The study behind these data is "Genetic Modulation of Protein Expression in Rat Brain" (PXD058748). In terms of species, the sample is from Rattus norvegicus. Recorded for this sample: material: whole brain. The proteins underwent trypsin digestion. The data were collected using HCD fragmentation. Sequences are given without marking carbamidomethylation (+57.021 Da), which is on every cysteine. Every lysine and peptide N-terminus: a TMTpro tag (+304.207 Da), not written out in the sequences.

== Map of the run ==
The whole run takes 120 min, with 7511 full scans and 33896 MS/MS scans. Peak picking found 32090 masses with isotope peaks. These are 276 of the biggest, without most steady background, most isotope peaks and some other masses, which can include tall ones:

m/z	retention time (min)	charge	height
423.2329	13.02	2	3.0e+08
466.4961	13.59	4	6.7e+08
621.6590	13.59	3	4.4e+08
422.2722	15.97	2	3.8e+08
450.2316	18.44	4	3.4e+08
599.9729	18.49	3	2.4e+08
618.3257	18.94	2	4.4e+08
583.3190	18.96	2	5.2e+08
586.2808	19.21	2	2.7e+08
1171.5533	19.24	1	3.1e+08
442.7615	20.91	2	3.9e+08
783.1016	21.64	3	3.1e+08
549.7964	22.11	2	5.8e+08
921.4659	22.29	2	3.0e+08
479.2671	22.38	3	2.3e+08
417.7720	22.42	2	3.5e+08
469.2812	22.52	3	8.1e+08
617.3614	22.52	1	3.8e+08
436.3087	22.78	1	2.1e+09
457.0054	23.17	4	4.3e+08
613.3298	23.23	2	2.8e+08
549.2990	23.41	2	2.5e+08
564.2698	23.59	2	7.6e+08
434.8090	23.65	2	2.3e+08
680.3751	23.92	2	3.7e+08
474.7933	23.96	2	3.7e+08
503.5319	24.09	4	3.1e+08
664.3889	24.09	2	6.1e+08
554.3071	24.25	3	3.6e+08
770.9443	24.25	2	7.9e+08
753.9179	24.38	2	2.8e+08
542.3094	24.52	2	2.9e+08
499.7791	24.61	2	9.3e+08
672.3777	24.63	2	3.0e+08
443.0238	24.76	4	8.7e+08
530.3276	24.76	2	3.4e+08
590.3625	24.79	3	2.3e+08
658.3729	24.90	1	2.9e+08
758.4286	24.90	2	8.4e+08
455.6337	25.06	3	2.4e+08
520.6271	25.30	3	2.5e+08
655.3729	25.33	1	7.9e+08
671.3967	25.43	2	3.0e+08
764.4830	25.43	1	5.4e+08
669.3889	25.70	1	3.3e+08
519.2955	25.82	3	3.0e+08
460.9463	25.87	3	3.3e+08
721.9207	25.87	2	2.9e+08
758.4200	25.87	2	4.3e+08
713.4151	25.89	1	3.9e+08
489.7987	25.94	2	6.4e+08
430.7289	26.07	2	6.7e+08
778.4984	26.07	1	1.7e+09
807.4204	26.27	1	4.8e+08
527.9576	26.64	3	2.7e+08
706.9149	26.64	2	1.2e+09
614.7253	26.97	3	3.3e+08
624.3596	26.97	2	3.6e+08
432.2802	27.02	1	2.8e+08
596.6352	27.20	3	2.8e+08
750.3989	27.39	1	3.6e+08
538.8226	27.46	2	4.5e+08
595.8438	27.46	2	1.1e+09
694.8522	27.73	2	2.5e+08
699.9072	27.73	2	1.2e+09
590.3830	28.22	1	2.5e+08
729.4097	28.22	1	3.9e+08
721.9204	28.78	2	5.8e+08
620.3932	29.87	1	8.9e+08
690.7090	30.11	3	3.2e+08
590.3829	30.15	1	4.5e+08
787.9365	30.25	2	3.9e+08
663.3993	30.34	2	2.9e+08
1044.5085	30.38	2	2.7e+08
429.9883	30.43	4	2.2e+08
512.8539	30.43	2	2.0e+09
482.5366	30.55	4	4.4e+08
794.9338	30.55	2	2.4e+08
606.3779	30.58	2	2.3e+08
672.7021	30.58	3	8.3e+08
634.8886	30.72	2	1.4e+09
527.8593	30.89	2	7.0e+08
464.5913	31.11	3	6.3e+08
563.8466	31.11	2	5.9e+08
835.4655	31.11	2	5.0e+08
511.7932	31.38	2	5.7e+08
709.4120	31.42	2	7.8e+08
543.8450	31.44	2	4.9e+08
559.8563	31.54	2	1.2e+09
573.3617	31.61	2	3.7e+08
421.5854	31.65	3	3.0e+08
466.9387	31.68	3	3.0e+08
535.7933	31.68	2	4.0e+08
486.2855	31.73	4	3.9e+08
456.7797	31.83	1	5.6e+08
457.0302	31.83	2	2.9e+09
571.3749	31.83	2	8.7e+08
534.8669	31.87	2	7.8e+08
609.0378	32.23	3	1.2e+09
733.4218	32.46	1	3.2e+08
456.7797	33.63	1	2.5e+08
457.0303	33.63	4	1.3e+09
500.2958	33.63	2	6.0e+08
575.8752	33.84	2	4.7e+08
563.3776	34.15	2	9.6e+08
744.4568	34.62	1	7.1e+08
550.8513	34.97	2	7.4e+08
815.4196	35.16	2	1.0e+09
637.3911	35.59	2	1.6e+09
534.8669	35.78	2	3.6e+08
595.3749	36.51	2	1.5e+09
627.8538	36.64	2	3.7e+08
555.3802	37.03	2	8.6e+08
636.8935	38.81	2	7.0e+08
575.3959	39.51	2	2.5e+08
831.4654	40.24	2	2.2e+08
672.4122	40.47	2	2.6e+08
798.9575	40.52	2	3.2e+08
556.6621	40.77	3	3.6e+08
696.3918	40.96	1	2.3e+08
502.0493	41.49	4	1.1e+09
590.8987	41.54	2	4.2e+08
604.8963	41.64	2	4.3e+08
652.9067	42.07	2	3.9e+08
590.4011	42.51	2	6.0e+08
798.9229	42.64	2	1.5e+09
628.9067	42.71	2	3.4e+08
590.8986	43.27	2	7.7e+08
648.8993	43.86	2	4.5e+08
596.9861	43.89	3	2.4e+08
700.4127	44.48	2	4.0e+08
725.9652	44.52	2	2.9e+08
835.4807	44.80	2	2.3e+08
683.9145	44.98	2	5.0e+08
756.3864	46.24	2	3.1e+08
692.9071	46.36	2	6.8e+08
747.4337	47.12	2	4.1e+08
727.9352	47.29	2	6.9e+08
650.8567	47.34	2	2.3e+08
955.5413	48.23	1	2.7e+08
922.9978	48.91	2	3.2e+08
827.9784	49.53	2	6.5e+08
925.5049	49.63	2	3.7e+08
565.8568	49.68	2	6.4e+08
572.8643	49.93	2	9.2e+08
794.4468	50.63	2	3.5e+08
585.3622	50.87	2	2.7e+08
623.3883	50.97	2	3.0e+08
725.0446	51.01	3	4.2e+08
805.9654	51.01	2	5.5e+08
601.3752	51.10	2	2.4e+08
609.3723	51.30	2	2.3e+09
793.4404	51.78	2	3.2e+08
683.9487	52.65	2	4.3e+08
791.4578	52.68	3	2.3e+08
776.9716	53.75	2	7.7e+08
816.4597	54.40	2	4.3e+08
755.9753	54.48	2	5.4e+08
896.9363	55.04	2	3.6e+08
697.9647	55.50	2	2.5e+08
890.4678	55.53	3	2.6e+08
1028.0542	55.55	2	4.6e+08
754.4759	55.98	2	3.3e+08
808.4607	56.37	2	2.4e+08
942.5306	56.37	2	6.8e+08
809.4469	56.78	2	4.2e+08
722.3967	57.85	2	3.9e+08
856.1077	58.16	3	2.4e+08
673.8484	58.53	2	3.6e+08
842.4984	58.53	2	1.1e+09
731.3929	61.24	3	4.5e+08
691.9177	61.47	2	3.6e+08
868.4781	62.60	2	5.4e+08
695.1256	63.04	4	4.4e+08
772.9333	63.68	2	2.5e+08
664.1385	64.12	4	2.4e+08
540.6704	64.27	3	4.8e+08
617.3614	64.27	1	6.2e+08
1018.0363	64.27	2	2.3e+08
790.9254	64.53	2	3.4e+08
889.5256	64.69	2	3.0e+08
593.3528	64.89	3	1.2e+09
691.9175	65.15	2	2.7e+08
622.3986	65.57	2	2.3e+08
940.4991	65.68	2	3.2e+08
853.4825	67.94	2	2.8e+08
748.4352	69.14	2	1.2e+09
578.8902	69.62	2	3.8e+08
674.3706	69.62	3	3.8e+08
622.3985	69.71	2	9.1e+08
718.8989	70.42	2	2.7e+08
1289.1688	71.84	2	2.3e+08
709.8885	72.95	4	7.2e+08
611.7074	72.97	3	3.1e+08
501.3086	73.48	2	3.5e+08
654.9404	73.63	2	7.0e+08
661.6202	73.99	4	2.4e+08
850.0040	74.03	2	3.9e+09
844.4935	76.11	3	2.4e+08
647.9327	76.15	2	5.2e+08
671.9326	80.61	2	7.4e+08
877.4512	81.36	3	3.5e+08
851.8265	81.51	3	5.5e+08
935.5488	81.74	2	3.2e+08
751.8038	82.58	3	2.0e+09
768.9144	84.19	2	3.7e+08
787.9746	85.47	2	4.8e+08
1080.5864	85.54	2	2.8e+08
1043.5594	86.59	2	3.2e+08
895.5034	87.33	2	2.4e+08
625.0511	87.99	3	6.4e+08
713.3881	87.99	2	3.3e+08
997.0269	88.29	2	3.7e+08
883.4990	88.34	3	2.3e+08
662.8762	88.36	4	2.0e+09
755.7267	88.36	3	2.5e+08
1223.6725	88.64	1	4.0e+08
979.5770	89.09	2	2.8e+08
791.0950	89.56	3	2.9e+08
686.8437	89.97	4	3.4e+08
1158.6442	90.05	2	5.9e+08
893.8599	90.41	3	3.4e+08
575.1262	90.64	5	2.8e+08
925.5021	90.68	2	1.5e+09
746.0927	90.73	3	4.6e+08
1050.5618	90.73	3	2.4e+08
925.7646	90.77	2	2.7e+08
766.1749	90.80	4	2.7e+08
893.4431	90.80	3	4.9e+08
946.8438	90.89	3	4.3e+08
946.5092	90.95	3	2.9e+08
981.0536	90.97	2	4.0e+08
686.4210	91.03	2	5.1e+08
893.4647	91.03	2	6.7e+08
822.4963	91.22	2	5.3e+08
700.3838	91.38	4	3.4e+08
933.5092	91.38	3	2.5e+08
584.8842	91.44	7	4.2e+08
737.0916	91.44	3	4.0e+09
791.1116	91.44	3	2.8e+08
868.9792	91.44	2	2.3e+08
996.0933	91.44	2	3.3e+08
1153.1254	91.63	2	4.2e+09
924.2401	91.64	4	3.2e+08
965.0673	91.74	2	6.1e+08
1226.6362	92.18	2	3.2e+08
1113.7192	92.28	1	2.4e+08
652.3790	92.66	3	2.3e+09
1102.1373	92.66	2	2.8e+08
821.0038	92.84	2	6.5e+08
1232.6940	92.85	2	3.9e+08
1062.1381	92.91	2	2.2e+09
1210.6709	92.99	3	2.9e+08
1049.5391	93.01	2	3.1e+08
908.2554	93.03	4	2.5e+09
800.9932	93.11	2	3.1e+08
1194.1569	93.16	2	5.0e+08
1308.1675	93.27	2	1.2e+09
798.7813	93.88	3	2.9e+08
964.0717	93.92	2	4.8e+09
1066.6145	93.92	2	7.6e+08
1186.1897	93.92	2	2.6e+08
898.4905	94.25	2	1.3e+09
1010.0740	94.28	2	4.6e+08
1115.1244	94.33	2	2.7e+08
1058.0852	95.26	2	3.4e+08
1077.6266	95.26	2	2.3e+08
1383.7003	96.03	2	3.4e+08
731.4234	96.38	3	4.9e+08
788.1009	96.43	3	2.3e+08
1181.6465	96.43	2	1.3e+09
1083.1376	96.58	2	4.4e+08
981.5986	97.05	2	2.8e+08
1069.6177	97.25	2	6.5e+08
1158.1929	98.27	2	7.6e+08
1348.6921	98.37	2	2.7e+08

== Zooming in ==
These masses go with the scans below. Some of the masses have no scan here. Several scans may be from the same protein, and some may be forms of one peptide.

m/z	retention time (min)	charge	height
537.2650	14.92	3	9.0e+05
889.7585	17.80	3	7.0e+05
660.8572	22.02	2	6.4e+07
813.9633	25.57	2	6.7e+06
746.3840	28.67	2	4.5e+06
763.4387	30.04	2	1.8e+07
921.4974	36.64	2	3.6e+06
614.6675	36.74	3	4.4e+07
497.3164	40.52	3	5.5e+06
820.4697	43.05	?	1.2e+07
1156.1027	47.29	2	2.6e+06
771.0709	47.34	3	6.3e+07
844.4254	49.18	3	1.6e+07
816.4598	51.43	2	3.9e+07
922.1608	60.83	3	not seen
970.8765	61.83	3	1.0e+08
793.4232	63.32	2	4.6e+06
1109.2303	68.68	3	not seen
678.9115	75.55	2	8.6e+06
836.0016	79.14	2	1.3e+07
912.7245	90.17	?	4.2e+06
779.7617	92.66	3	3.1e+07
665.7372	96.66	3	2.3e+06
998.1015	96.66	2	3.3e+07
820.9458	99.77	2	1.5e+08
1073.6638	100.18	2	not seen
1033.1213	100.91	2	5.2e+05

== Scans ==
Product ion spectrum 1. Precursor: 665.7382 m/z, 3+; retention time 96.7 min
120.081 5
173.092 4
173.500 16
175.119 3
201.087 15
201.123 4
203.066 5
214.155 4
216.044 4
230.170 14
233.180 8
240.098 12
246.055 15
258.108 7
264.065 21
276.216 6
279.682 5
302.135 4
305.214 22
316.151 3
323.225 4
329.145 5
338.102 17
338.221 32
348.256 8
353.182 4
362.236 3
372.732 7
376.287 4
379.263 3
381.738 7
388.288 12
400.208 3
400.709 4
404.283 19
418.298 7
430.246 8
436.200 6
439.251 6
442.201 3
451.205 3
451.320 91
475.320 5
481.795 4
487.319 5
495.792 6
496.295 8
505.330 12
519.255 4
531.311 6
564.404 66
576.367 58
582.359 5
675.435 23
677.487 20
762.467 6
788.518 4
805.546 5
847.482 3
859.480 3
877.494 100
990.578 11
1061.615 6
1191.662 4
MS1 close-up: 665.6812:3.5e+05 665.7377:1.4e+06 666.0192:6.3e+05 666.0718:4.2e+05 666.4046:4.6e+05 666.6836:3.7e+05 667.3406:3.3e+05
Potential peptides:
1. VTAVSDIAEQLLK | near certain
Peak annotations:
* 877.494 = b6
* 451.320 = y1
* 564.404 = y2
* 576.367 = b3
* 675.435 = b4
* 305.214 = tag ion
* 677.487 = y3
* 404.283 = b1
* 201.087 = int(AE)
* 505.330 = b2
* 240.098 = int(EQ-H2O)
* 990.578 = b7
* 258.108 = int(EQ)
* 1061.615 = b8
* 762.467 = b5
* 531.311 = y12(3+)
* 203.066 = int(SD)
* 805.546 = y4
* 329.145 = int(AEQ)
* 487.319 = b2-H2O
* 173.092 = int(TA)
* 376.287 = a1
* 302.135 = int(VSD)
* 788.518 = y4-NH3
* 859.480 = b6-H2O
* 316.151 = int(SDI)

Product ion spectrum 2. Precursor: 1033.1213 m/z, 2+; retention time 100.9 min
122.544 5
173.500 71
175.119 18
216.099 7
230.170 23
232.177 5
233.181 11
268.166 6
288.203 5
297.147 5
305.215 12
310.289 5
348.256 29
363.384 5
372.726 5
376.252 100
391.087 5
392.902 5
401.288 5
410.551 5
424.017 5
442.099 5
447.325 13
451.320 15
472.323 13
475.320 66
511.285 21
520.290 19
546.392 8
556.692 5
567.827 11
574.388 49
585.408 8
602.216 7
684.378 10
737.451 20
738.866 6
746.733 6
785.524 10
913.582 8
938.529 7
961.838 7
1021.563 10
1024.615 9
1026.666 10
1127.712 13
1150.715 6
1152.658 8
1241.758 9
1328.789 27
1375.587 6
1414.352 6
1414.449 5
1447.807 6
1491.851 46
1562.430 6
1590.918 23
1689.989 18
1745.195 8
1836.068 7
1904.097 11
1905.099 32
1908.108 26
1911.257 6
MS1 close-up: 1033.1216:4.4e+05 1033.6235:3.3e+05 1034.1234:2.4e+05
Potential peptides:
1. AVVYSNTIQSIIAIIR | near certain
Peak annotations:
* 376.252 = b1
* 475.320 = b2
* 574.388 = b3
* 1491.851 = y13
* 348.256 = a1
* 1328.789 = y12
* 1590.918 = y14
* 737.451 = b4
* 175.119 = y1
* 1689.989 = y15
* 472.323 = y4
* 1127.712 = y10
* 447.325 = a2
* 305.215 = tag ion
* 785.524 = y7
* 1026.666 = y9
* 1021.563 = b7-H2O
* 1241.758 = y11
* 1024.615 = precursor-NH3(2+)
* 1152.658 = b8
* 546.392 = a3
* 585.408 = y5
* 913.582 = y8
* 216.099 = int(NT)
* 938.529 = b6
* 401.288 = y3
* 288.203 = y2

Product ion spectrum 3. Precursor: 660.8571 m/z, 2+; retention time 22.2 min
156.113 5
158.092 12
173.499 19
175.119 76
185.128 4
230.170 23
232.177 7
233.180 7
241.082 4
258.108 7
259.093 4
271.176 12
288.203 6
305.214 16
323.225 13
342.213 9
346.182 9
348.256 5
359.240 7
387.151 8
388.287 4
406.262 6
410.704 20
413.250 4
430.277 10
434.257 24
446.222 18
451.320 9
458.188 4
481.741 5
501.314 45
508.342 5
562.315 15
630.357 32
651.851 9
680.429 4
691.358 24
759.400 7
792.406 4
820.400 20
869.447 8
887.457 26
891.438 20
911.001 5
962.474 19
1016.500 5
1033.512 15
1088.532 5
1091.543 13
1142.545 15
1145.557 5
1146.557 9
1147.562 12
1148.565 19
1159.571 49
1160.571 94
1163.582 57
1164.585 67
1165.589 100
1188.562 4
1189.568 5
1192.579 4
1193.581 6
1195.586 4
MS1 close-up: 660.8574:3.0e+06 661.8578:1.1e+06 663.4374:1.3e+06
Potential peptides:
1. EQEEAAALR | near certain
Peak annotations:
* 175.119 = y1
* 501.314 = y5
* 630.357 = y6
* 887.457 = y8
* 434.257 = b1
* 691.358 = b3
* 891.438 = b5
* 820.400 = b4
* 962.474 = b6
* 305.214 = tag ion
* 1033.512 = b7
* 562.315 = b2
* 271.176 = y2-NH3
* 158.092 = y1-NH3
* 430.277 = y4
* 342.213 = y3-NH3
* 651.851 = precursor-H2O(2+)
* 387.151 = int(QEE)
* 869.447 = y8-H2O
* 359.240 = y3
* 759.400 = y7
* 406.262 = a1
* 288.203 = y2
* 413.250 = y4-NH3
* 458.188 = int(QEEA)
* 792.406 = a4

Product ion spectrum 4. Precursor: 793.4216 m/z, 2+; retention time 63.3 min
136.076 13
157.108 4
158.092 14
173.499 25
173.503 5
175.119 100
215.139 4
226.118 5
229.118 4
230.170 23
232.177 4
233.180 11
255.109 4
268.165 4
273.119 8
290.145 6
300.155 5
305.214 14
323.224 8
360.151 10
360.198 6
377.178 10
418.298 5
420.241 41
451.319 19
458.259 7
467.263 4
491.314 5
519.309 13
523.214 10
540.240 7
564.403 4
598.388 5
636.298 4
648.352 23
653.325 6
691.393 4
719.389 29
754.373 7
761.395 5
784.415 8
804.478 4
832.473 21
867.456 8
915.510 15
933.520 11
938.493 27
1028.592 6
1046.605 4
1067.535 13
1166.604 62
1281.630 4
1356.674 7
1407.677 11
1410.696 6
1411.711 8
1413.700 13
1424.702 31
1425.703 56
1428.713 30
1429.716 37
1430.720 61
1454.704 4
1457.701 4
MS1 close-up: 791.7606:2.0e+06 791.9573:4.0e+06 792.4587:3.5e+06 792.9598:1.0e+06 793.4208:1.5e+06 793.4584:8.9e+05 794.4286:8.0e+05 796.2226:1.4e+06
Potential peptides:
1. DVEALTLYSDR | near certain
Peak annotations:
* 175.119 = y1
* 1166.604 = y10
* 420.241 = b1
* 719.389 = b4
* 938.493 = y8
* 648.352 = b3
* 832.473 = b5
* 915.510 = b6-H2O
* 305.214 = tag ion
* 158.092 = y1-NH3
* 519.309 = b2
* 1067.535 = y9
* 136.076 = imm Y
* 933.520 = b6
* 523.214 = y4-NH3
* 377.178 = y3
* 360.151 = y3-NH3
* 867.456 = y7
* 273.119 = y2-NH3
* 784.415 = precursor-H2O(2+)
* 754.373 = y6
* 540.240 = y4
* 290.145 = y2
* 653.325 = y5
* 1028.592 = b7-H2O
* 300.155 = int(VEA)
* 491.314 = a2
* 636.298 = y5-NH3
* 804.478 = a5
* 691.393 = a4
* 215.139 = int(LT)
* 1046.605 = b7
* 229.118 = int(VE)
* 157.108 = y1-H2O

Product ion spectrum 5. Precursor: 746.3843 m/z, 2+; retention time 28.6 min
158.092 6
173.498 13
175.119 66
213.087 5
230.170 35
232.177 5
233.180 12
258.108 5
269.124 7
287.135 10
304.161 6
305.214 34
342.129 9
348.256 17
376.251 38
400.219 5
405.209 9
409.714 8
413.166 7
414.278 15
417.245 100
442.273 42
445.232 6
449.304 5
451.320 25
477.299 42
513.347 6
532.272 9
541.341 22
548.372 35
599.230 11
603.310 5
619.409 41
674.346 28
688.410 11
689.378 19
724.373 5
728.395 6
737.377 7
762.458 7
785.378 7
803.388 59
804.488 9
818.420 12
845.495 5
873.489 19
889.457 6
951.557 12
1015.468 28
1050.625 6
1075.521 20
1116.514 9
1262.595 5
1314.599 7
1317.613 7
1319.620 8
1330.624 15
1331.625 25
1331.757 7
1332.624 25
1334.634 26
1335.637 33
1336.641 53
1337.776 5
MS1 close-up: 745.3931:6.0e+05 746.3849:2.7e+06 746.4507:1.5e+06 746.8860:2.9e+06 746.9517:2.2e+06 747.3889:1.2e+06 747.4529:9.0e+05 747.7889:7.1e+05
Potential peptides:
1. ATPDEAADLER | near certain
Peak annotations:
* 417.245 = y3
* 175.119 = y1
* 803.388 = y7
* 477.299 = b2
* 376.251 = b1
* 305.214 = tag ion
* 1015.468 = y9
* 674.346 = y6
* 1075.521 = b8
* 689.378 = b4
* 348.256 = a1
* 818.420 = b5
* 599.230 = int(PDEAAD)
* 287.135 = y2-NH3
* 532.272 = y4
* 342.129 = int(PDE)
* 1116.514 = y10
* 737.377 = precursor-H2O(2+)
* 785.378 = y7-H2O
* 413.166 = int(PDEA)
* 158.092 = y1-NH3
* 889.457 = b6
* 304.161 = y2
* 400.219 = y3-NH3
* 603.310 = y5
* 213.087 = int(PD)
* 258.108 = int(AAD)
* 449.304 = a2

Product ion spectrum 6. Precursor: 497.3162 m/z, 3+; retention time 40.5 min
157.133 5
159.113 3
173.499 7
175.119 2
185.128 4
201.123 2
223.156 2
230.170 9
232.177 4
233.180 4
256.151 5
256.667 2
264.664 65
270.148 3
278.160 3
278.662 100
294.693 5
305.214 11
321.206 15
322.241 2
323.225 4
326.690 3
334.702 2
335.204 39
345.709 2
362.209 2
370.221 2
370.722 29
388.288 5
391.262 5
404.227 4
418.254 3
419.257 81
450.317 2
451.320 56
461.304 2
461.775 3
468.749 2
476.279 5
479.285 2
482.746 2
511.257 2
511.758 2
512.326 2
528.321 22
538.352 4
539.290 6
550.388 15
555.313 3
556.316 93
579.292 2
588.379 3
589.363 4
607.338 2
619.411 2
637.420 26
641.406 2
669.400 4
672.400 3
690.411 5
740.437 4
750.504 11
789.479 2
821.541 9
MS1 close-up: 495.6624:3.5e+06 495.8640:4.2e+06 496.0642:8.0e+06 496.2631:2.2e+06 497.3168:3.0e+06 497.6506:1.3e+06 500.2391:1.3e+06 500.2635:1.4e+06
Potential peptides:
1. NHLALSVK | near certain
Peak annotations:
* 278.662 = b2(2+)
* 556.316 = b2
* 419.257 = b1
* 451.320 = y1
* 335.204 = b3(2+)
* 370.722 = b4(2+)
* 637.420 = y3
* 528.321 = a2
* 550.388 = y2
* 750.504 = y4
* 305.214 = tag ion
* 821.541 = y5
* 539.290 = b2-NH3
* 391.262 = a1
* 157.133 = int(LA-CO)
* 669.400 = b3
* 185.128 = int(LA)
* 740.437 = b4
* 326.690 = b3-NH3(2+)
* 418.254 = b5-H2O(2+)
* 270.148 = b2-NH3(2+)
* 461.775 = b6-H2O(2+)
* 201.123 = int(LS)
* 641.406 = a3
* 619.411 = y3-H2O
* 362.209 = b4-NH3(2+)

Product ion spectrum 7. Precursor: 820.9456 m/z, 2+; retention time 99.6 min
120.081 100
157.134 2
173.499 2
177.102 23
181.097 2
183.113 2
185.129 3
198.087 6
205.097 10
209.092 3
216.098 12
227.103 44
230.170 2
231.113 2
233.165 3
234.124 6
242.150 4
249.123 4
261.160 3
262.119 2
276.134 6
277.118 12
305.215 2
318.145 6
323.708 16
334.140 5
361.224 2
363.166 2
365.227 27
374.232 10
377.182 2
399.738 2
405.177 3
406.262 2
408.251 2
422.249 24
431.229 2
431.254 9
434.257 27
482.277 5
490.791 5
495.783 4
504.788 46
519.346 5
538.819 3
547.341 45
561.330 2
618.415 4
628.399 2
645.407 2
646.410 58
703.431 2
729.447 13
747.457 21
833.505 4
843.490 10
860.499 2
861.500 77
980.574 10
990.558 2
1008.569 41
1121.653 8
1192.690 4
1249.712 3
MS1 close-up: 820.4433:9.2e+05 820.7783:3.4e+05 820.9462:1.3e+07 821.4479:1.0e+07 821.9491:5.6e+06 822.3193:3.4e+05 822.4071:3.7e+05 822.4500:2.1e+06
Potential peptides:
1. EIVTNFLAGFEP | near certain
Peak annotations:
* 120.081 = imm F
* 861.500 = b5
* 646.410 = b3
* 547.341 = b2
* 227.103 = y2-H2O
* 1008.569 = b6
* 434.257 = b1
* 177.102 = int(GF-CO)
* 747.457 = b4
* 729.447 = b4-H2O
* 216.098 = int(TN)
* 277.118 = int(FE)
* 980.574 = a6
* 843.490 = b5-H2O
* 205.097 = int(GF)
* 1121.653 = b7
* 276.134 = int(AGF)
* 198.087 = int(TN-H2O)
* 234.124 = int(NF-CO)
* 334.140 = int(GFE)
* 519.346 = a2
* 249.123 = int(FE-CO)
* 1192.690 = b8
* 833.505 = a5
* 618.415 = a3
* 242.150 = int(LAG)
* 185.129 = int(LA)
* 405.177 = int(AGFE)
* 1249.712 = b9
* 233.165 = int(FL-CO)
* 261.160 = int(FL)
* 406.262 = a1
* 363.166 = int(TNF)
* 157.134 = int(LA-CO)
* 262.119 = int(NF)
* 305.215 = tag ion
* 990.558 = b6-H2O
* 628.399 = b3-H2O

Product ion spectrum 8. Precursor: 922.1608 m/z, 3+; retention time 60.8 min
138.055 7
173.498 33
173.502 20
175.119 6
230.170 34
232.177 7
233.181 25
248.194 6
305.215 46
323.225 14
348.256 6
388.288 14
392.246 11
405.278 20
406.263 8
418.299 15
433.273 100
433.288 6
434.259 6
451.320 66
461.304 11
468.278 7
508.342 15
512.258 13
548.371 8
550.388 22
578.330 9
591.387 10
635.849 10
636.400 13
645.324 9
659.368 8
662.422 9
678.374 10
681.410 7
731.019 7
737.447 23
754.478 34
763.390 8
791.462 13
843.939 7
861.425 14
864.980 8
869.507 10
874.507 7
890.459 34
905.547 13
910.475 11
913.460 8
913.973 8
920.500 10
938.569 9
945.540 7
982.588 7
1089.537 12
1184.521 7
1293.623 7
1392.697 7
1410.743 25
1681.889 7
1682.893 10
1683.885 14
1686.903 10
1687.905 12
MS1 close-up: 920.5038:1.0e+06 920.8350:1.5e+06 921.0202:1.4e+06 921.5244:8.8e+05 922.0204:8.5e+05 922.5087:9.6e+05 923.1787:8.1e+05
Potential peptides:
1. LCLTLHNNEGSYLAHTQGK | near certain
Peak annotations:
* 451.320 = y1
* 305.215 = tag ion
* 737.447 = y4
* 418.299 = b1
* 508.342 = y2
* 636.400 = y3
* 905.547 = b5
* 910.475 = b13(2+)
* 635.849 = b8(2+)
* 578.330 = b2
* 763.390 = b11-H2O(2+)
* 874.507 = y5
* 945.540 = y6

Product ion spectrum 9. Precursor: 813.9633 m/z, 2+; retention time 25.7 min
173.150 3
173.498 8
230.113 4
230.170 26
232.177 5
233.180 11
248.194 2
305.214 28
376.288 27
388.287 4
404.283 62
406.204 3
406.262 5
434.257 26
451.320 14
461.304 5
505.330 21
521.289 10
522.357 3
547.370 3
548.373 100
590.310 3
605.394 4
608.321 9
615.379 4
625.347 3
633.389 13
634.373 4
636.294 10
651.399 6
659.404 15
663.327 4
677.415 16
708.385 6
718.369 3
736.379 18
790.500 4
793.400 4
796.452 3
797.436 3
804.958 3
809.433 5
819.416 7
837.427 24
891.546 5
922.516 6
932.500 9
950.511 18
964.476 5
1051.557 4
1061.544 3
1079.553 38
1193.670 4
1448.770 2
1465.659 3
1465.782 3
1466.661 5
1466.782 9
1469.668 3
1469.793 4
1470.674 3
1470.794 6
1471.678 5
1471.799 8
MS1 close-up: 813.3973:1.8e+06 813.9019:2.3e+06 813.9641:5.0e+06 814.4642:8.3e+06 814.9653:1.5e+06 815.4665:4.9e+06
Potential peptides:
1. ESSQTIEPK | near certain
Peak annotations:
* 548.373 = y2
* 1079.553 = b7
* 305.214 = tag ion
* 434.257 = b1
* 837.427 = b5
* 736.379 = b4
* 950.511 = b6
* 677.415 = y3
* 659.404 = y3-H2O
* 451.320 = y1
* 521.289 = b2
* 608.321 = b3
* 932.500 = b6-H2O
* 819.416 = b5-H2O
* 708.385 = a4
* 922.516 = a6
* 891.546 = y5
* 406.262 = a1
* 809.433 = a5
* 790.500 = y4
* 230.113 = int(QT)
* 1051.557 = a7
* 1193.670 = y8
* 804.958 = precursor-H2O(2+)
* 718.369 = b4-H2O
* 590.310 = b3-H2O
* 1061.544 = b7-H2O

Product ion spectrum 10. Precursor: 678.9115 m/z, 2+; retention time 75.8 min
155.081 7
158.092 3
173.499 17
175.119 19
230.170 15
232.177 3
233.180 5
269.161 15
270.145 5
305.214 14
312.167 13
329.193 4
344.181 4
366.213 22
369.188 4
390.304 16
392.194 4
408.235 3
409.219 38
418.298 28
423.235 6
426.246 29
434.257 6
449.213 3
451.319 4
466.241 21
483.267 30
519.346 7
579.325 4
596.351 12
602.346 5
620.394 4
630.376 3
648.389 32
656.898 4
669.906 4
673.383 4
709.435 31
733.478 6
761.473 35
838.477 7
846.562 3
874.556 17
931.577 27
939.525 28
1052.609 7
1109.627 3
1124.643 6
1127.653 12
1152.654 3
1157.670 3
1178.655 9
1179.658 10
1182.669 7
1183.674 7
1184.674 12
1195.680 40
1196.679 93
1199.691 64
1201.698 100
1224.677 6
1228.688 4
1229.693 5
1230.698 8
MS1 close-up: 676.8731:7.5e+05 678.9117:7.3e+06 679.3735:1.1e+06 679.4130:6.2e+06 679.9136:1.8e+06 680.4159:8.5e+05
Potential peptides:
1. LTELLGPPGR | near certain
Peak annotations:
* 409.219 = y4-NH3
* 761.473 = b4
* 648.389 = b3
* 709.435 = y7
* 483.267 = y5
* 426.246 = y4
* 939.525 = y9
* 418.298 = b1
* 931.577 = b6
* 466.241 = y5-NH3
* 175.119 = y1
* 874.556 = b5
* 390.304 = a1
* 305.214 = tag ion
* 312.167 = y3-NH3
* 596.351 = y6
* 519.346 = b2
* 838.477 = y8
* 155.081 = int(GP)
* 733.478 = a4
* 620.394 = a3
* 579.325 = y6-NH3
* 669.906 = precursor-H2O(2+)
* 329.193 = y3
* 344.181 = int(TEL)
* 158.092 = y1-NH3
* 630.376 = b3-H2O
* 408.235 = y4-H2O
* 846.562 = a5

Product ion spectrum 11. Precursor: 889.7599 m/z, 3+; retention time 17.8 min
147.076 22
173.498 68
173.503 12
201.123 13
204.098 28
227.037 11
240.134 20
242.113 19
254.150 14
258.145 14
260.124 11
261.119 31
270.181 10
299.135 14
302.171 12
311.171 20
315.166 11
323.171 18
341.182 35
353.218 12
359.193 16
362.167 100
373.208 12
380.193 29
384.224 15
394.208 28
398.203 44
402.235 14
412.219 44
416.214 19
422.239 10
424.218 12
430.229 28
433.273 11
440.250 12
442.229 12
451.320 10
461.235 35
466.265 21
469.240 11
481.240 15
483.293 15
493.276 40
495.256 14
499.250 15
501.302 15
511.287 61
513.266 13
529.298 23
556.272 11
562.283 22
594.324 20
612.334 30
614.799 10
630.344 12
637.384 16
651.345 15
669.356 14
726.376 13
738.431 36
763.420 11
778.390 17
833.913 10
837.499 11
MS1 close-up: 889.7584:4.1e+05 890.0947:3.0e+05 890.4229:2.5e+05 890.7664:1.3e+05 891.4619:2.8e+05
Potential peptides:
1. QTEDQQDGDDQEHVTGEK | very likely
Peak annotations:
* 738.431 = y4
* 778.390 = b4
* 637.384 = y3
* 837.499 = y5
* 433.273 = b1
* 451.320 = y1

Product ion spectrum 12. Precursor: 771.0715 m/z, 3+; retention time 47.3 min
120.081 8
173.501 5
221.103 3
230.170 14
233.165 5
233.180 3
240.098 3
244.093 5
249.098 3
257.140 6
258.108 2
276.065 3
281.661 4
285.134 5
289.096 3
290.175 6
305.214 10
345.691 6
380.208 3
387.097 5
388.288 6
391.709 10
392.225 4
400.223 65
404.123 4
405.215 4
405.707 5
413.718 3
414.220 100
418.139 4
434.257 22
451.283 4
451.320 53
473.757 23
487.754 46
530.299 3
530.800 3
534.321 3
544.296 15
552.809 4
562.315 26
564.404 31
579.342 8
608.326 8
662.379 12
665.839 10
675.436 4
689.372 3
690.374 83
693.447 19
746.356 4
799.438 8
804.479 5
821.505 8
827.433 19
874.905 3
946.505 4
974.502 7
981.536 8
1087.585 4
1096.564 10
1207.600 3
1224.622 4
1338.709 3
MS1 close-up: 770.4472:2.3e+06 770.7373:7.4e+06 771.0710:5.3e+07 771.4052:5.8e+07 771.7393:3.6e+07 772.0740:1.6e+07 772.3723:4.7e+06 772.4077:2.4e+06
Potential peptides:
1. EQQHFLQDCQELK | near certain
Peak annotations:
* 414.220 = b4(2+)
* 690.374 = b3
* 451.320 = y1
* 487.754 = b5(2+)
* 564.404 = y2
* 562.315 = b2
* 434.257 = b1
* 827.433 = b4
* 693.447 = y3
* 544.296 = b6(2+)
* 662.379 = a3
* 665.839 = b8(2+)
* 305.214 = tag ion
* 1096.564 = y6
* 981.536 = y5
* 799.438 = a4
* 120.081 = imm F
* 608.326 = b7(2+)
* 821.505 = y4
* 974.502 = b5
* 257.140 = int(HF-CO)
* 285.134 = int(HF)
* 405.707 = b4-NH3(2+)
* 244.093 = int(QD)
* 804.479 = y4-NH3
* 405.215 = b4-H2O(2+)
* 1087.585 = b6
* 404.123 = int(QDC)
* 675.436 = y3-H2O
* 1224.622 = y7
* 418.139 = int(CQE)
* 946.505 = a5
* 289.096 = int(CQ)
* 1207.600 = y7-NH3
* 534.321 = a2
* 240.098 = int(QE-H2O)
* 276.065 = int(DC)
* 258.108 = int(QE)

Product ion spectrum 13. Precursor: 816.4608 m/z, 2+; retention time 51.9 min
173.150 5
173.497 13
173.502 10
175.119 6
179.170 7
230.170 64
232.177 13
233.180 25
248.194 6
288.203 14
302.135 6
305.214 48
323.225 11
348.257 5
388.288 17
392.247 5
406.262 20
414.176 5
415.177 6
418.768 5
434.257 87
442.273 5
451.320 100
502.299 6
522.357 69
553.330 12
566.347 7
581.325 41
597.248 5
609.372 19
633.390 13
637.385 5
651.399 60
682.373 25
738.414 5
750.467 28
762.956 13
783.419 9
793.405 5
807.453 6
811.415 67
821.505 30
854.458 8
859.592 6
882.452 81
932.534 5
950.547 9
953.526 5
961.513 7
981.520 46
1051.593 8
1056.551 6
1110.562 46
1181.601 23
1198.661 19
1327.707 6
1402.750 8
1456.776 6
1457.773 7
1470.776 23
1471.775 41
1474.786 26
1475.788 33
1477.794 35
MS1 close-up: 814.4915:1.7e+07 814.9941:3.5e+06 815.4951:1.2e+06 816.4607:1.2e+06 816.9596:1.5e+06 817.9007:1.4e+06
Potential peptides:
1. EFTEAVEAK | near certain
Peak annotations:
* 451.320 = y1
* 434.257 = b1
* 882.452 = b5
* 522.357 = y2
* 811.415 = b4
* 651.399 = y3
* 305.214 = tag ion
* 1110.562 = b7
* 981.520 = b6
* 581.325 = b2
* 821.505 = y5
* 750.467 = y4
* 682.373 = b3
* 1181.601 = b8
* 406.262 = a1
* 1198.661 = y8
* 633.390 = y3-H2O
* 553.330 = a2
* 783.419 = a4
* 950.547 = y6
* 1051.593 = y7
* 854.458 = a5
* 807.453 = precursor-H2O(2+)
* 302.135 = int(TEA)
* 793.405 = b4-H2O
* 953.526 = a6
* 932.534 = y6-H2O

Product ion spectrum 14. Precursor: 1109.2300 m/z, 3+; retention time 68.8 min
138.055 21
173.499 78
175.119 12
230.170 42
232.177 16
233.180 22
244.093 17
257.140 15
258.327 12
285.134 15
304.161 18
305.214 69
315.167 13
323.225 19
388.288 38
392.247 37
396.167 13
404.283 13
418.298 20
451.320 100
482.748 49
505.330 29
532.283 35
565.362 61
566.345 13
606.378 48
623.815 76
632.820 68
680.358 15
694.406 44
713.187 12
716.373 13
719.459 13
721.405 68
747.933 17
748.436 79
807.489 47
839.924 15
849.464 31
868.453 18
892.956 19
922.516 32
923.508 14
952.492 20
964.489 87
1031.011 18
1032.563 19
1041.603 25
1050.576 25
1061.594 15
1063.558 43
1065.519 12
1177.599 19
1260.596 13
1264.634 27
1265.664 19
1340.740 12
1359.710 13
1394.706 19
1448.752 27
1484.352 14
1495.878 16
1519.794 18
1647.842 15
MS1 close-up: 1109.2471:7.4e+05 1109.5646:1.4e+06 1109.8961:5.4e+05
Potential peptides:
1. SLTDQDVNSLAAQHFESQQDLENK | near certain
Peak annotations:
* 451.320 = y1
* 964.489 = b6
* 305.214 = tag ion
* 721.405 = b4
* 565.362 = y2
* 606.378 = b3
* 807.489 = y4
* 694.406 = y3
* 1063.558 = b7
* 392.247 = b1
* 922.516 = y5
* 849.464 = b5
* 505.330 = b2
* 1448.752 = b11
* 1264.634 = b9
* 1050.576 = y6
* 1177.599 = b8
* 1032.563 = y6-H2O
* 892.956 = b14(2+)
* 1265.664 = y8
* 1394.706 = y9
* 1519.794 = b12
* 1031.011 = b16(2+)
* 244.093 = int(DQ)
* 257.140 = int(HF-CO)
* 1647.842 = b13
* 285.134 = int(HF)
* 839.924 = y11(2+)
* 1359.710 = b10-H2O
* 315.167 = int(NSL)
* 1065.519 = b17-H2O(2+)

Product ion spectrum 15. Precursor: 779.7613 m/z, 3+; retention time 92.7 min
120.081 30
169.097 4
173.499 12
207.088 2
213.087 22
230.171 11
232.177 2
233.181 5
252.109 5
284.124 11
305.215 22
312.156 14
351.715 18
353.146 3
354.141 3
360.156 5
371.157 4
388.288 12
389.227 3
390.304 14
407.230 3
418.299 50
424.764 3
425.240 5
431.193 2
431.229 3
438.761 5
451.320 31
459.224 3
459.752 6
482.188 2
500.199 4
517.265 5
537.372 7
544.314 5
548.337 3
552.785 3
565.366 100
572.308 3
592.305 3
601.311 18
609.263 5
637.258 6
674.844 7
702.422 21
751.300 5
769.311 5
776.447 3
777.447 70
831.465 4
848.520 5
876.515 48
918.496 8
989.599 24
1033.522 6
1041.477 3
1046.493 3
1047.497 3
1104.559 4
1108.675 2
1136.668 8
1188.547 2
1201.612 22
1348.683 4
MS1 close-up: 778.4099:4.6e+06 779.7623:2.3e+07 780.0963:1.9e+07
Potential peptides:
1. LFPDVLFPADSEHNK | near certain
Peak annotations:
* 565.366 = b2
* 777.447 = b4
* 418.299 = b1
* 876.515 = b5
* 451.320 = y1
* 120.081 = imm F
* 989.599 = b6
* 1201.612 = y8
* 213.087 = int(PD)
* 305.215 = tag ion
* 702.422 = y3
* 601.311 = y8(2+)
* 351.715 = y3(2+)
* 390.304 = a1
* 312.156 = int(PDV)
* 284.124 = int(PAD)
* 918.496 = y5
* 1136.668 = b7
* 537.372 = a2
* 674.844 = y9(2+)
* 1033.522 = y6
* 459.752 = y5(2+)
* 637.258 = int(PADSEH)
* 252.109 = int(HN)
* 425.240 = int(PDVL)
* 360.156 = int(FPD)
* 517.265 = y6(2+)
* 848.520 = a5
* 500.199 = int(PADSE)
* 831.465 = y4
* 1104.559 = y7
* 1348.683 = y9
* 169.097 = int(PA)
* 371.157 = int(PADS)
* 459.224 = int(FPDV)
* 548.337 = y2-NH3
* 572.308 = int(PDVLF)
* 407.230 = y4-H2O(2+)
* 552.785 = y7(2+)
* 354.141 = int(SEH)
* 592.305 = y8-H2O(2+)
* 1108.675 = a7
* 431.193 = int(FPAD)

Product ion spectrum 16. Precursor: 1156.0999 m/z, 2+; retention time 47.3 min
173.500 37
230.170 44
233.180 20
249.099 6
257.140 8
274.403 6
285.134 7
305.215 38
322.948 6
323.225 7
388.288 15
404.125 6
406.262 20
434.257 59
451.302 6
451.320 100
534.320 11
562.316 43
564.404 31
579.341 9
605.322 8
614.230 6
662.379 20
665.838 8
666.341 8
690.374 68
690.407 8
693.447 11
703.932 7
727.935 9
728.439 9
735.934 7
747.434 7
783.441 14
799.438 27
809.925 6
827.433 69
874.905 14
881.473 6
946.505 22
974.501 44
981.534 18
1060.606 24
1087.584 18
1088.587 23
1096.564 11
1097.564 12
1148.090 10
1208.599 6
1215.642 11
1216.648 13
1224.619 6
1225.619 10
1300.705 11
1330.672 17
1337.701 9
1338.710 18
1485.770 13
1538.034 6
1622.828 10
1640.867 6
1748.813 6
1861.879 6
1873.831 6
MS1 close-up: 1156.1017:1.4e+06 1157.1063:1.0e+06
The same neutral mass as scan 12, in a different charge state and at about the same time. Recurring here: scan 12's b6, b8(2+), y1, y2, y3, y5, y6 and y7.
Potential peptides:
1. EQQHFLQDCQELK | near certain
Peak annotations:
* 451.320 = y1
* 827.433 = b4
* 690.374 = b3
* 434.257 = b1
* 974.501 = b5
* 562.316 = b2
* 305.215 = tag ion
* 564.404 = y2
* 799.438 = a4
* 1088.587 = b6 M+1
* 946.505 = a5
* 662.379 = a3
* 406.262 = a1
* 1087.584 = b6
* 981.534 = y5
* 1330.672 = b8
* 1216.648 = b7 M+1
* 1097.564 = y6 M+1
* 1096.564 = y6
* 534.320 = a2
* 1215.642 = b7
* 693.447 = y3
* 1337.701 = y8
* 257.140 = int(HF-CO)
* 666.341 = b8(2+) M+1
* 665.838 = b8(2+)
* 285.134 = int(HF)
* 1224.619 = y7
* 404.125 = int(QDC)

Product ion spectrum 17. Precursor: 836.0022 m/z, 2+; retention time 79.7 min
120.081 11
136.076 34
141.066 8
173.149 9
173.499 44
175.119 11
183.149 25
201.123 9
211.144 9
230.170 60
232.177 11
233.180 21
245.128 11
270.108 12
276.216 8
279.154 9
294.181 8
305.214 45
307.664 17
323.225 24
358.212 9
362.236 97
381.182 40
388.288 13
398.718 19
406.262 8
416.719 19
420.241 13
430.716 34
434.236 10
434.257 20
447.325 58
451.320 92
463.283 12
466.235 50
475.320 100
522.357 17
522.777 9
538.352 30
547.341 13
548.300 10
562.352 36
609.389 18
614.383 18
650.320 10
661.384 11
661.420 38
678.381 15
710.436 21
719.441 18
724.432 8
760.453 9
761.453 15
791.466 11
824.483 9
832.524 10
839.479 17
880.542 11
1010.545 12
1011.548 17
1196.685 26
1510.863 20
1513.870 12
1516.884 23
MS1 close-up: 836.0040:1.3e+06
Potential peptides:
1. ELMLTQLSK | very likely
Peak annotations:
* 451.320 = y1
* 305.214 = tag ion
* 538.352 = y2
* 434.257 = b1
* 678.381 = b3
* 547.341 = b2
* 791.466 = b4
* 880.542 = y5
* 406.262 = a1

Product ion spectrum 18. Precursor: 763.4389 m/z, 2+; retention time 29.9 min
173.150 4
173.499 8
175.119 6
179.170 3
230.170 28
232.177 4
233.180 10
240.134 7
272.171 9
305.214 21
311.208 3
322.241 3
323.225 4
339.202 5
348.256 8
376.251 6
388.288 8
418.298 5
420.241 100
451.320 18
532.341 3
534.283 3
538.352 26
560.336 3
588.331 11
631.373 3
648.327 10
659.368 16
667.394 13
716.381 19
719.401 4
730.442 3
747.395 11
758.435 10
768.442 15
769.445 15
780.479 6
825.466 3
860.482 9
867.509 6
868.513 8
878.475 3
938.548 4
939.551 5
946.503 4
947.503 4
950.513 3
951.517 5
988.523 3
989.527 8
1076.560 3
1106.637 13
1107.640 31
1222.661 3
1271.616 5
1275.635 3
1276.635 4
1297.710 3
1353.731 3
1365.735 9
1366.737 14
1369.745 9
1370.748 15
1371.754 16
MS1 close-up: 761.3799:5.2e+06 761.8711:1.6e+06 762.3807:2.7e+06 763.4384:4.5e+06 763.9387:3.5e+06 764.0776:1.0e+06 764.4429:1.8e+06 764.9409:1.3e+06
Potential peptides:
1. DPAAVTESK | near certain
Peak annotations:
* 420.241 = b1
* 538.352 = y2
* 305.214 = tag ion
* 451.320 = y1
* 659.368 = b4
* 768.442 = y4
* 1106.637 = y8
* 667.394 = y3
* 588.331 = b3
* 758.435 = b5
* 240.134 = int(PAA)
* 867.509 = y5
* 339.202 = int(PAAV)
* 938.548 = y6
* 631.373 = a4
* 560.336 = a3
* 730.442 = a5
* 988.523 = b7

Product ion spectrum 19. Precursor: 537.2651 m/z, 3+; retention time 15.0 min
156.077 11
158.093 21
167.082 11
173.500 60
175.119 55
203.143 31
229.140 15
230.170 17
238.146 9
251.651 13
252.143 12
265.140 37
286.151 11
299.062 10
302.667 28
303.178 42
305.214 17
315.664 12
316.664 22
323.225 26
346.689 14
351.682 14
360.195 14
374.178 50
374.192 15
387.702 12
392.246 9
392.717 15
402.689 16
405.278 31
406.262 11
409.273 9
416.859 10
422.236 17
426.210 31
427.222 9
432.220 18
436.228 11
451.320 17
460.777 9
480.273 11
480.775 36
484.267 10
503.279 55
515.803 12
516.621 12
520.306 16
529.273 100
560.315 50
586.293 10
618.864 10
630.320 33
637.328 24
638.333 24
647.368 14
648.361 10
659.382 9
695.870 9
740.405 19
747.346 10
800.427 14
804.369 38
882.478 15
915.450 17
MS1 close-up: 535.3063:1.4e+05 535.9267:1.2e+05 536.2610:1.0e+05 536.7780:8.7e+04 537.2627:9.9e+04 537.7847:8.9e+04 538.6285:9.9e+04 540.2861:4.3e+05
Potential peptides:
1. M[Oxidation]NEDGLTPEQR | near certain
Peak annotations:
* 529.273 = y4
* 175.119 = y1
* 303.178 = y2
* 265.140 = y4(2+)
* 630.320 = y5
* 158.093 = y1-NH3
* 432.220 = y3
* 305.214 = tag ion
* 915.450 = y8
* 800.427 = y7
* 315.664 = y5(2+)
* 286.151 = y2-NH3

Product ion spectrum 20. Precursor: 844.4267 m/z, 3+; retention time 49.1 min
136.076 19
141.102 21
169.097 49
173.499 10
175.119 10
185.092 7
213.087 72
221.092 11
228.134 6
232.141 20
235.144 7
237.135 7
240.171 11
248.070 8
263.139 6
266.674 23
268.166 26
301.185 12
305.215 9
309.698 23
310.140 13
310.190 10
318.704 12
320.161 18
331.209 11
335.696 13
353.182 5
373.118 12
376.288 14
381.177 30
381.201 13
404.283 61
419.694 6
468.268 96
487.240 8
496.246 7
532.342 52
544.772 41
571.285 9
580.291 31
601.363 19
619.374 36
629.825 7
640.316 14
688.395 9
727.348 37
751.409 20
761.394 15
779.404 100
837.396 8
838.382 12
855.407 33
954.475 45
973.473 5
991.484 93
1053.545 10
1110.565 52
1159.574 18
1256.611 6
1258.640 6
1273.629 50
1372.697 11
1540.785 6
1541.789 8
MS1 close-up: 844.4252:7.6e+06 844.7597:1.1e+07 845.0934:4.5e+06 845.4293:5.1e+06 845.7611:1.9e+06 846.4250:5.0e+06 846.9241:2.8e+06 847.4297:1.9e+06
Potential peptides:
1. VQSCPDPAVYGVVQSGDHVGR | near certain
Peak annotations:
* 779.404 = b4
* 468.268 = y4
* 991.484 = b6
* 213.087 = int(PD)
* 404.283 = b1
* 532.342 = b2
* 1110.565 = y11
* 1273.629 = y12
* 169.097 = int(PA)
* 954.475 = y9
* 727.348 = y7
* 619.374 = b3
* 855.407 = y8
* 381.177 = int(PDPA)
* 268.166 = int(PAV)
* 141.102 = int(PA-CO)
* 751.409 = a4
* 232.141 = y2
* 601.363 = b3-H2O
* 136.076 = imm Y
* 1159.574 = b8
* 320.161 = int(VYG)
* 761.394 = b4-H2O
* 376.288 = a1
* 640.316 = y6
* 310.140 = int(PDP)
* 373.118 = int(CPD)
* 838.382 = y8-NH3
* 1372.697 = y13
* 331.209 = y3
* 221.092 = int(YG)
* 175.119 = y1
* 1053.545 = y10
* 305.215 = tag ion
* 1541.789 = y15 M+1
* 837.396 = y8-H2O
* 248.070 = int(SC)
* 237.135 = int(HV)
* 185.092 = int(PD-CO)
* 235.144 = int(VY-CO)
* 1540.785 = y15
* 1256.611 = y12-NH3
* 419.694 = y8-NH3(2+)
* 263.139 = int(VY)
* 228.134 = int(VQ)
* 1258.640 = b9
* 973.473 = b6-H2O

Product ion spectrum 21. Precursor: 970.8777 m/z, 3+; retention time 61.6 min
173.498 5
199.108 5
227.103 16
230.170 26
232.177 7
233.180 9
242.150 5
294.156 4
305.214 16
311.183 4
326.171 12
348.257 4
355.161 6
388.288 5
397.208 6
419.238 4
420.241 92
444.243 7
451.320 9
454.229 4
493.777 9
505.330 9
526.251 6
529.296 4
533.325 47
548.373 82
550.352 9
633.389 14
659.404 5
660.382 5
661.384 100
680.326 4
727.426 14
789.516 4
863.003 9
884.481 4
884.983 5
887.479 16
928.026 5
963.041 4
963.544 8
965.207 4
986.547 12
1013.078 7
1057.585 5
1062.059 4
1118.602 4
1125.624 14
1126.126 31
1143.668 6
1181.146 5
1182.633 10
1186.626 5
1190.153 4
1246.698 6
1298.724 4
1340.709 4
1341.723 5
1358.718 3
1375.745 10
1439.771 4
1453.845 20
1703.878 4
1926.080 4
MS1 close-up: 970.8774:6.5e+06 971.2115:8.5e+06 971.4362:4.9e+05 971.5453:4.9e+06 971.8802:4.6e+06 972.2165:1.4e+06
Potential peptides:
1. DIQPEVAEATVPGRPGAELQPK | near certain
Peak annotations:
* 661.384 = b3
* 420.241 = b1
* 548.373 = y2
* 533.325 = b2
* 1126.126 = y19(2+) M+1
* 1453.845 = y11
* 227.103 = int(PE)
* 305.214 = tag ion
* 887.479 = b5
* 727.426 = y11(2+)
* 1125.624 = y19(2+)
* 633.389 = a3
* 326.171 = int(PEV)
* 986.547 = b6
* 505.330 = a2
* 451.320 = y1
* 863.003 = y14(2+)
* 963.544 = y16(2+) M+1
* 1143.668 = y8
* 355.161 = int(QPE)
* 526.251 = int(PEVAE)
* 397.208 = int(PEVA)
* 659.404 = y3-NH3
* 884.983 = b14(2+) M+1
* 1057.585 = b7
* 1341.723 = b10-H2O M+1
* 1186.626 = b8
* 1181.146 = y20-NH3(2+)
* 242.150 = int(IQ)
* 199.108 = int(PE-CO)
* 789.516 = y4
* 965.207 = precursor-NH3(3+)
* 1340.709 = b10-H2O
* 454.229 = int(QPEV)
* 884.481 = b14(2+)
* 963.041 = y16(2+)
* 311.183 = int(PGR)
* 1439.771 = b11-H2O
* 1358.718 = b10

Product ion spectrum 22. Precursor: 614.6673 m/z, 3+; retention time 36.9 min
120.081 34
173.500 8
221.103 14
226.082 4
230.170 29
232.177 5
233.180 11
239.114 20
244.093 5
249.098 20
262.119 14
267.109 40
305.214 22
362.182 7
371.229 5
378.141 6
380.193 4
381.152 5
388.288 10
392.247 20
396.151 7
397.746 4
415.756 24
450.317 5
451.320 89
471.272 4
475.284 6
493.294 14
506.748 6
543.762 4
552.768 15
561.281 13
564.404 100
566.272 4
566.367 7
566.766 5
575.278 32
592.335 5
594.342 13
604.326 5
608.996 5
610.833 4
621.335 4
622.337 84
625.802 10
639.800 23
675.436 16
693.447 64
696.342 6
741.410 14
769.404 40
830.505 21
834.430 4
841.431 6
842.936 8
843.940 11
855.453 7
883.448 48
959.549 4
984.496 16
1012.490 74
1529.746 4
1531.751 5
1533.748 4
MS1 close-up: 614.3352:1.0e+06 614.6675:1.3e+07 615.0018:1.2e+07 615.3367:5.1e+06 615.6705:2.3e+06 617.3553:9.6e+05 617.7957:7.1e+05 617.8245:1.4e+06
Potential peptides:
1. STEFNEHELK | near certain
Peak annotations:
* 564.404 = y2
* 451.320 = y1
* 622.337 = b3
* 1012.490 = b6
* 693.447 = y3
* 883.448 = b5
* 769.404 = b4
* 267.109 = int(EH)
* 120.081 = imm F
* 575.278 = b7(2+)
* 415.756 = y4(2+)
* 639.800 = b8(2+)
* 305.214 = tag ion
* 830.505 = y4
* 249.098 = int(EH-H2O)
* 392.247 = b1
* 239.114 = int(EH-CO)
* 984.496 = a6
* 675.436 = y3-H2O
* 493.294 = b2
* 262.119 = int(FN)
* 741.410 = a4
* 594.342 = a3
* 362.182 = int(HEL-H2O)
* 396.151 = int(EHE)
* 855.453 = a5
* 475.284 = b2-H2O
* 378.141 = int(EHE-H2O)
* 696.342 = b9(2+)
* 604.326 = b3-H2O
* 244.093 = int(NE)
* 381.152 = int(NEH)
* 566.766 = b7-NH3(2+)
* 608.996 = precursor-NH3(3+)
* 471.272 = y5-H2O(2+)
* 380.193 = int(HEL)
* 610.833 = y7(2+)
* 566.272 = b7-H2O(2+)
* 226.082 = int(NE-H2O)
* 959.549 = y5

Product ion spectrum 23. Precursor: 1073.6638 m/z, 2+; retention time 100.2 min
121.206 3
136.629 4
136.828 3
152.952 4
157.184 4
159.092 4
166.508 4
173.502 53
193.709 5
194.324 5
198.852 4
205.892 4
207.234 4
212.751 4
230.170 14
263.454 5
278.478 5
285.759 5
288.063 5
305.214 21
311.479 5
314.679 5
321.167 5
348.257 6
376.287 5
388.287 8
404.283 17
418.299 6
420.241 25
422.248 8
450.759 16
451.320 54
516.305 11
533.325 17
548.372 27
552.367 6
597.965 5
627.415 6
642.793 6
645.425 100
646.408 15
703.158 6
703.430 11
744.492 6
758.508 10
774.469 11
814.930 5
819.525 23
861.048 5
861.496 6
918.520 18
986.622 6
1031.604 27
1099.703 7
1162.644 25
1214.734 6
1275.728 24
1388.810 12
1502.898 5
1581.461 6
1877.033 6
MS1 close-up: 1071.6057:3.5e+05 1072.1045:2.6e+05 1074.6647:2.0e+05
Potential peptides:
1. DLLGASGLMLLLPPK | near certain
Peak annotations:
* 645.425 = y3
* 451.320 = y1
* 1031.604 = b8
* 548.372 = y2
* 420.241 = b1
* 1162.644 = b9
* 1275.728 = b10
* 305.214 = tag ion
* 918.520 = b7
* 533.325 = b2
* 646.408 = b3
* 1388.810 = b11
* 774.469 = b5
* 703.430 = b4
* 758.508 = y4
* 861.496 = b6
* 627.415 = y3-H2O

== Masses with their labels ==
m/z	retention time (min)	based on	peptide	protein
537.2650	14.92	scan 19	M[Oxidation]NEDGLTPEQR	Vsnl1
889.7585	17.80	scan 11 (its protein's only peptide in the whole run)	QTEDQQDGDDQEHVTGEK	Gnl3 (rests on one peptide)
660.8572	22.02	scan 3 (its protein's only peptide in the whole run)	EQEEAAALR	Exoc8 (rests on one peptide)
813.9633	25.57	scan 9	ESSQTIEPK	Synj1
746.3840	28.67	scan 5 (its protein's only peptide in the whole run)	ATPDEAADLER	Zdhhc14 (rests on one peptide)
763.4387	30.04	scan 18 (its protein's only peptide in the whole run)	DPAAVTESK	Hm13 (rests on one peptide)
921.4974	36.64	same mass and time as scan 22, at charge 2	STEFNEHELK	Vsnl1
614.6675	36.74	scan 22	STEFNEHELK	Vsnl1
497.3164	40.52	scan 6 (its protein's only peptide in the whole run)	NHLALSVK	Dmxl1 (rests on one peptide)
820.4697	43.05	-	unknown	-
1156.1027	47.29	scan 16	EQQHFLQDCQELK	Sptbn2
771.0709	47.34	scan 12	EQQHFLQDCQELK	Sptbn2
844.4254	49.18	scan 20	VQSCPDPAVYGVVQSGDHVGR	Ube2o
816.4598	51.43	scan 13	EFTEAVEAK	Phb1
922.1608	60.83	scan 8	LCLTLHNNEGSYLAHTQGK	Sf3a2
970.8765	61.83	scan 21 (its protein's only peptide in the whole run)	DIQPEVAEATVPGRPGAELQPK	Letm1 (rests on one peptide)
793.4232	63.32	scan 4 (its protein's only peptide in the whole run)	DVEALTLYSDR	Saraf (rests on one peptide)
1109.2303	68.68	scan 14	SLTDQDVNSLAAQHFESQQDLENK	Ferry3
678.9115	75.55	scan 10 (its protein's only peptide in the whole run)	LTELLGPPGR	Cmpk2 (rests on one peptide)
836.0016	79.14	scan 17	ELMLTQLSK	Mcm3ap
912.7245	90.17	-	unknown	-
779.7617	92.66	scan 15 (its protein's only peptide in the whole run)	LFPDVLFPADSEHNK	Mapk8 (rests on one peptide)
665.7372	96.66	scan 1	VTAVSDIAEQLLK	Sptbn2
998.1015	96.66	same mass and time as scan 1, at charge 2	VTAVSDIAEQLLK	Sptbn2
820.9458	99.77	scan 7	EIVTNFLAGFEP	Atp5f1a
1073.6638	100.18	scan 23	DLLGASGLMLLLPPK	Mcm3ap
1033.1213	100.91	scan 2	AVVYSNTIQSIIAIIR	Gnai1

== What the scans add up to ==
- Scans 1, 12 and 16: 2 peptides of Spectrin beta chain, non-erythrocytic 2 (Sptbn2, Q9QWN8). These scans cover residues 908-920 and 1279-1291 of its 2388 residues.
- Scans 17 and 23: 2 peptides of Germinal-center associated nuclear protein (Mcm3ap, A6JKD0). These scans cover residues 1159-1167 and 1446-1460 of its 1975 residues.
- Scans 19 and 22: 2 peptides of Visinin-like protein 1 (Vsnl1, P62762). These scans cover residues 19-28 and 140-150 of its 191 residues.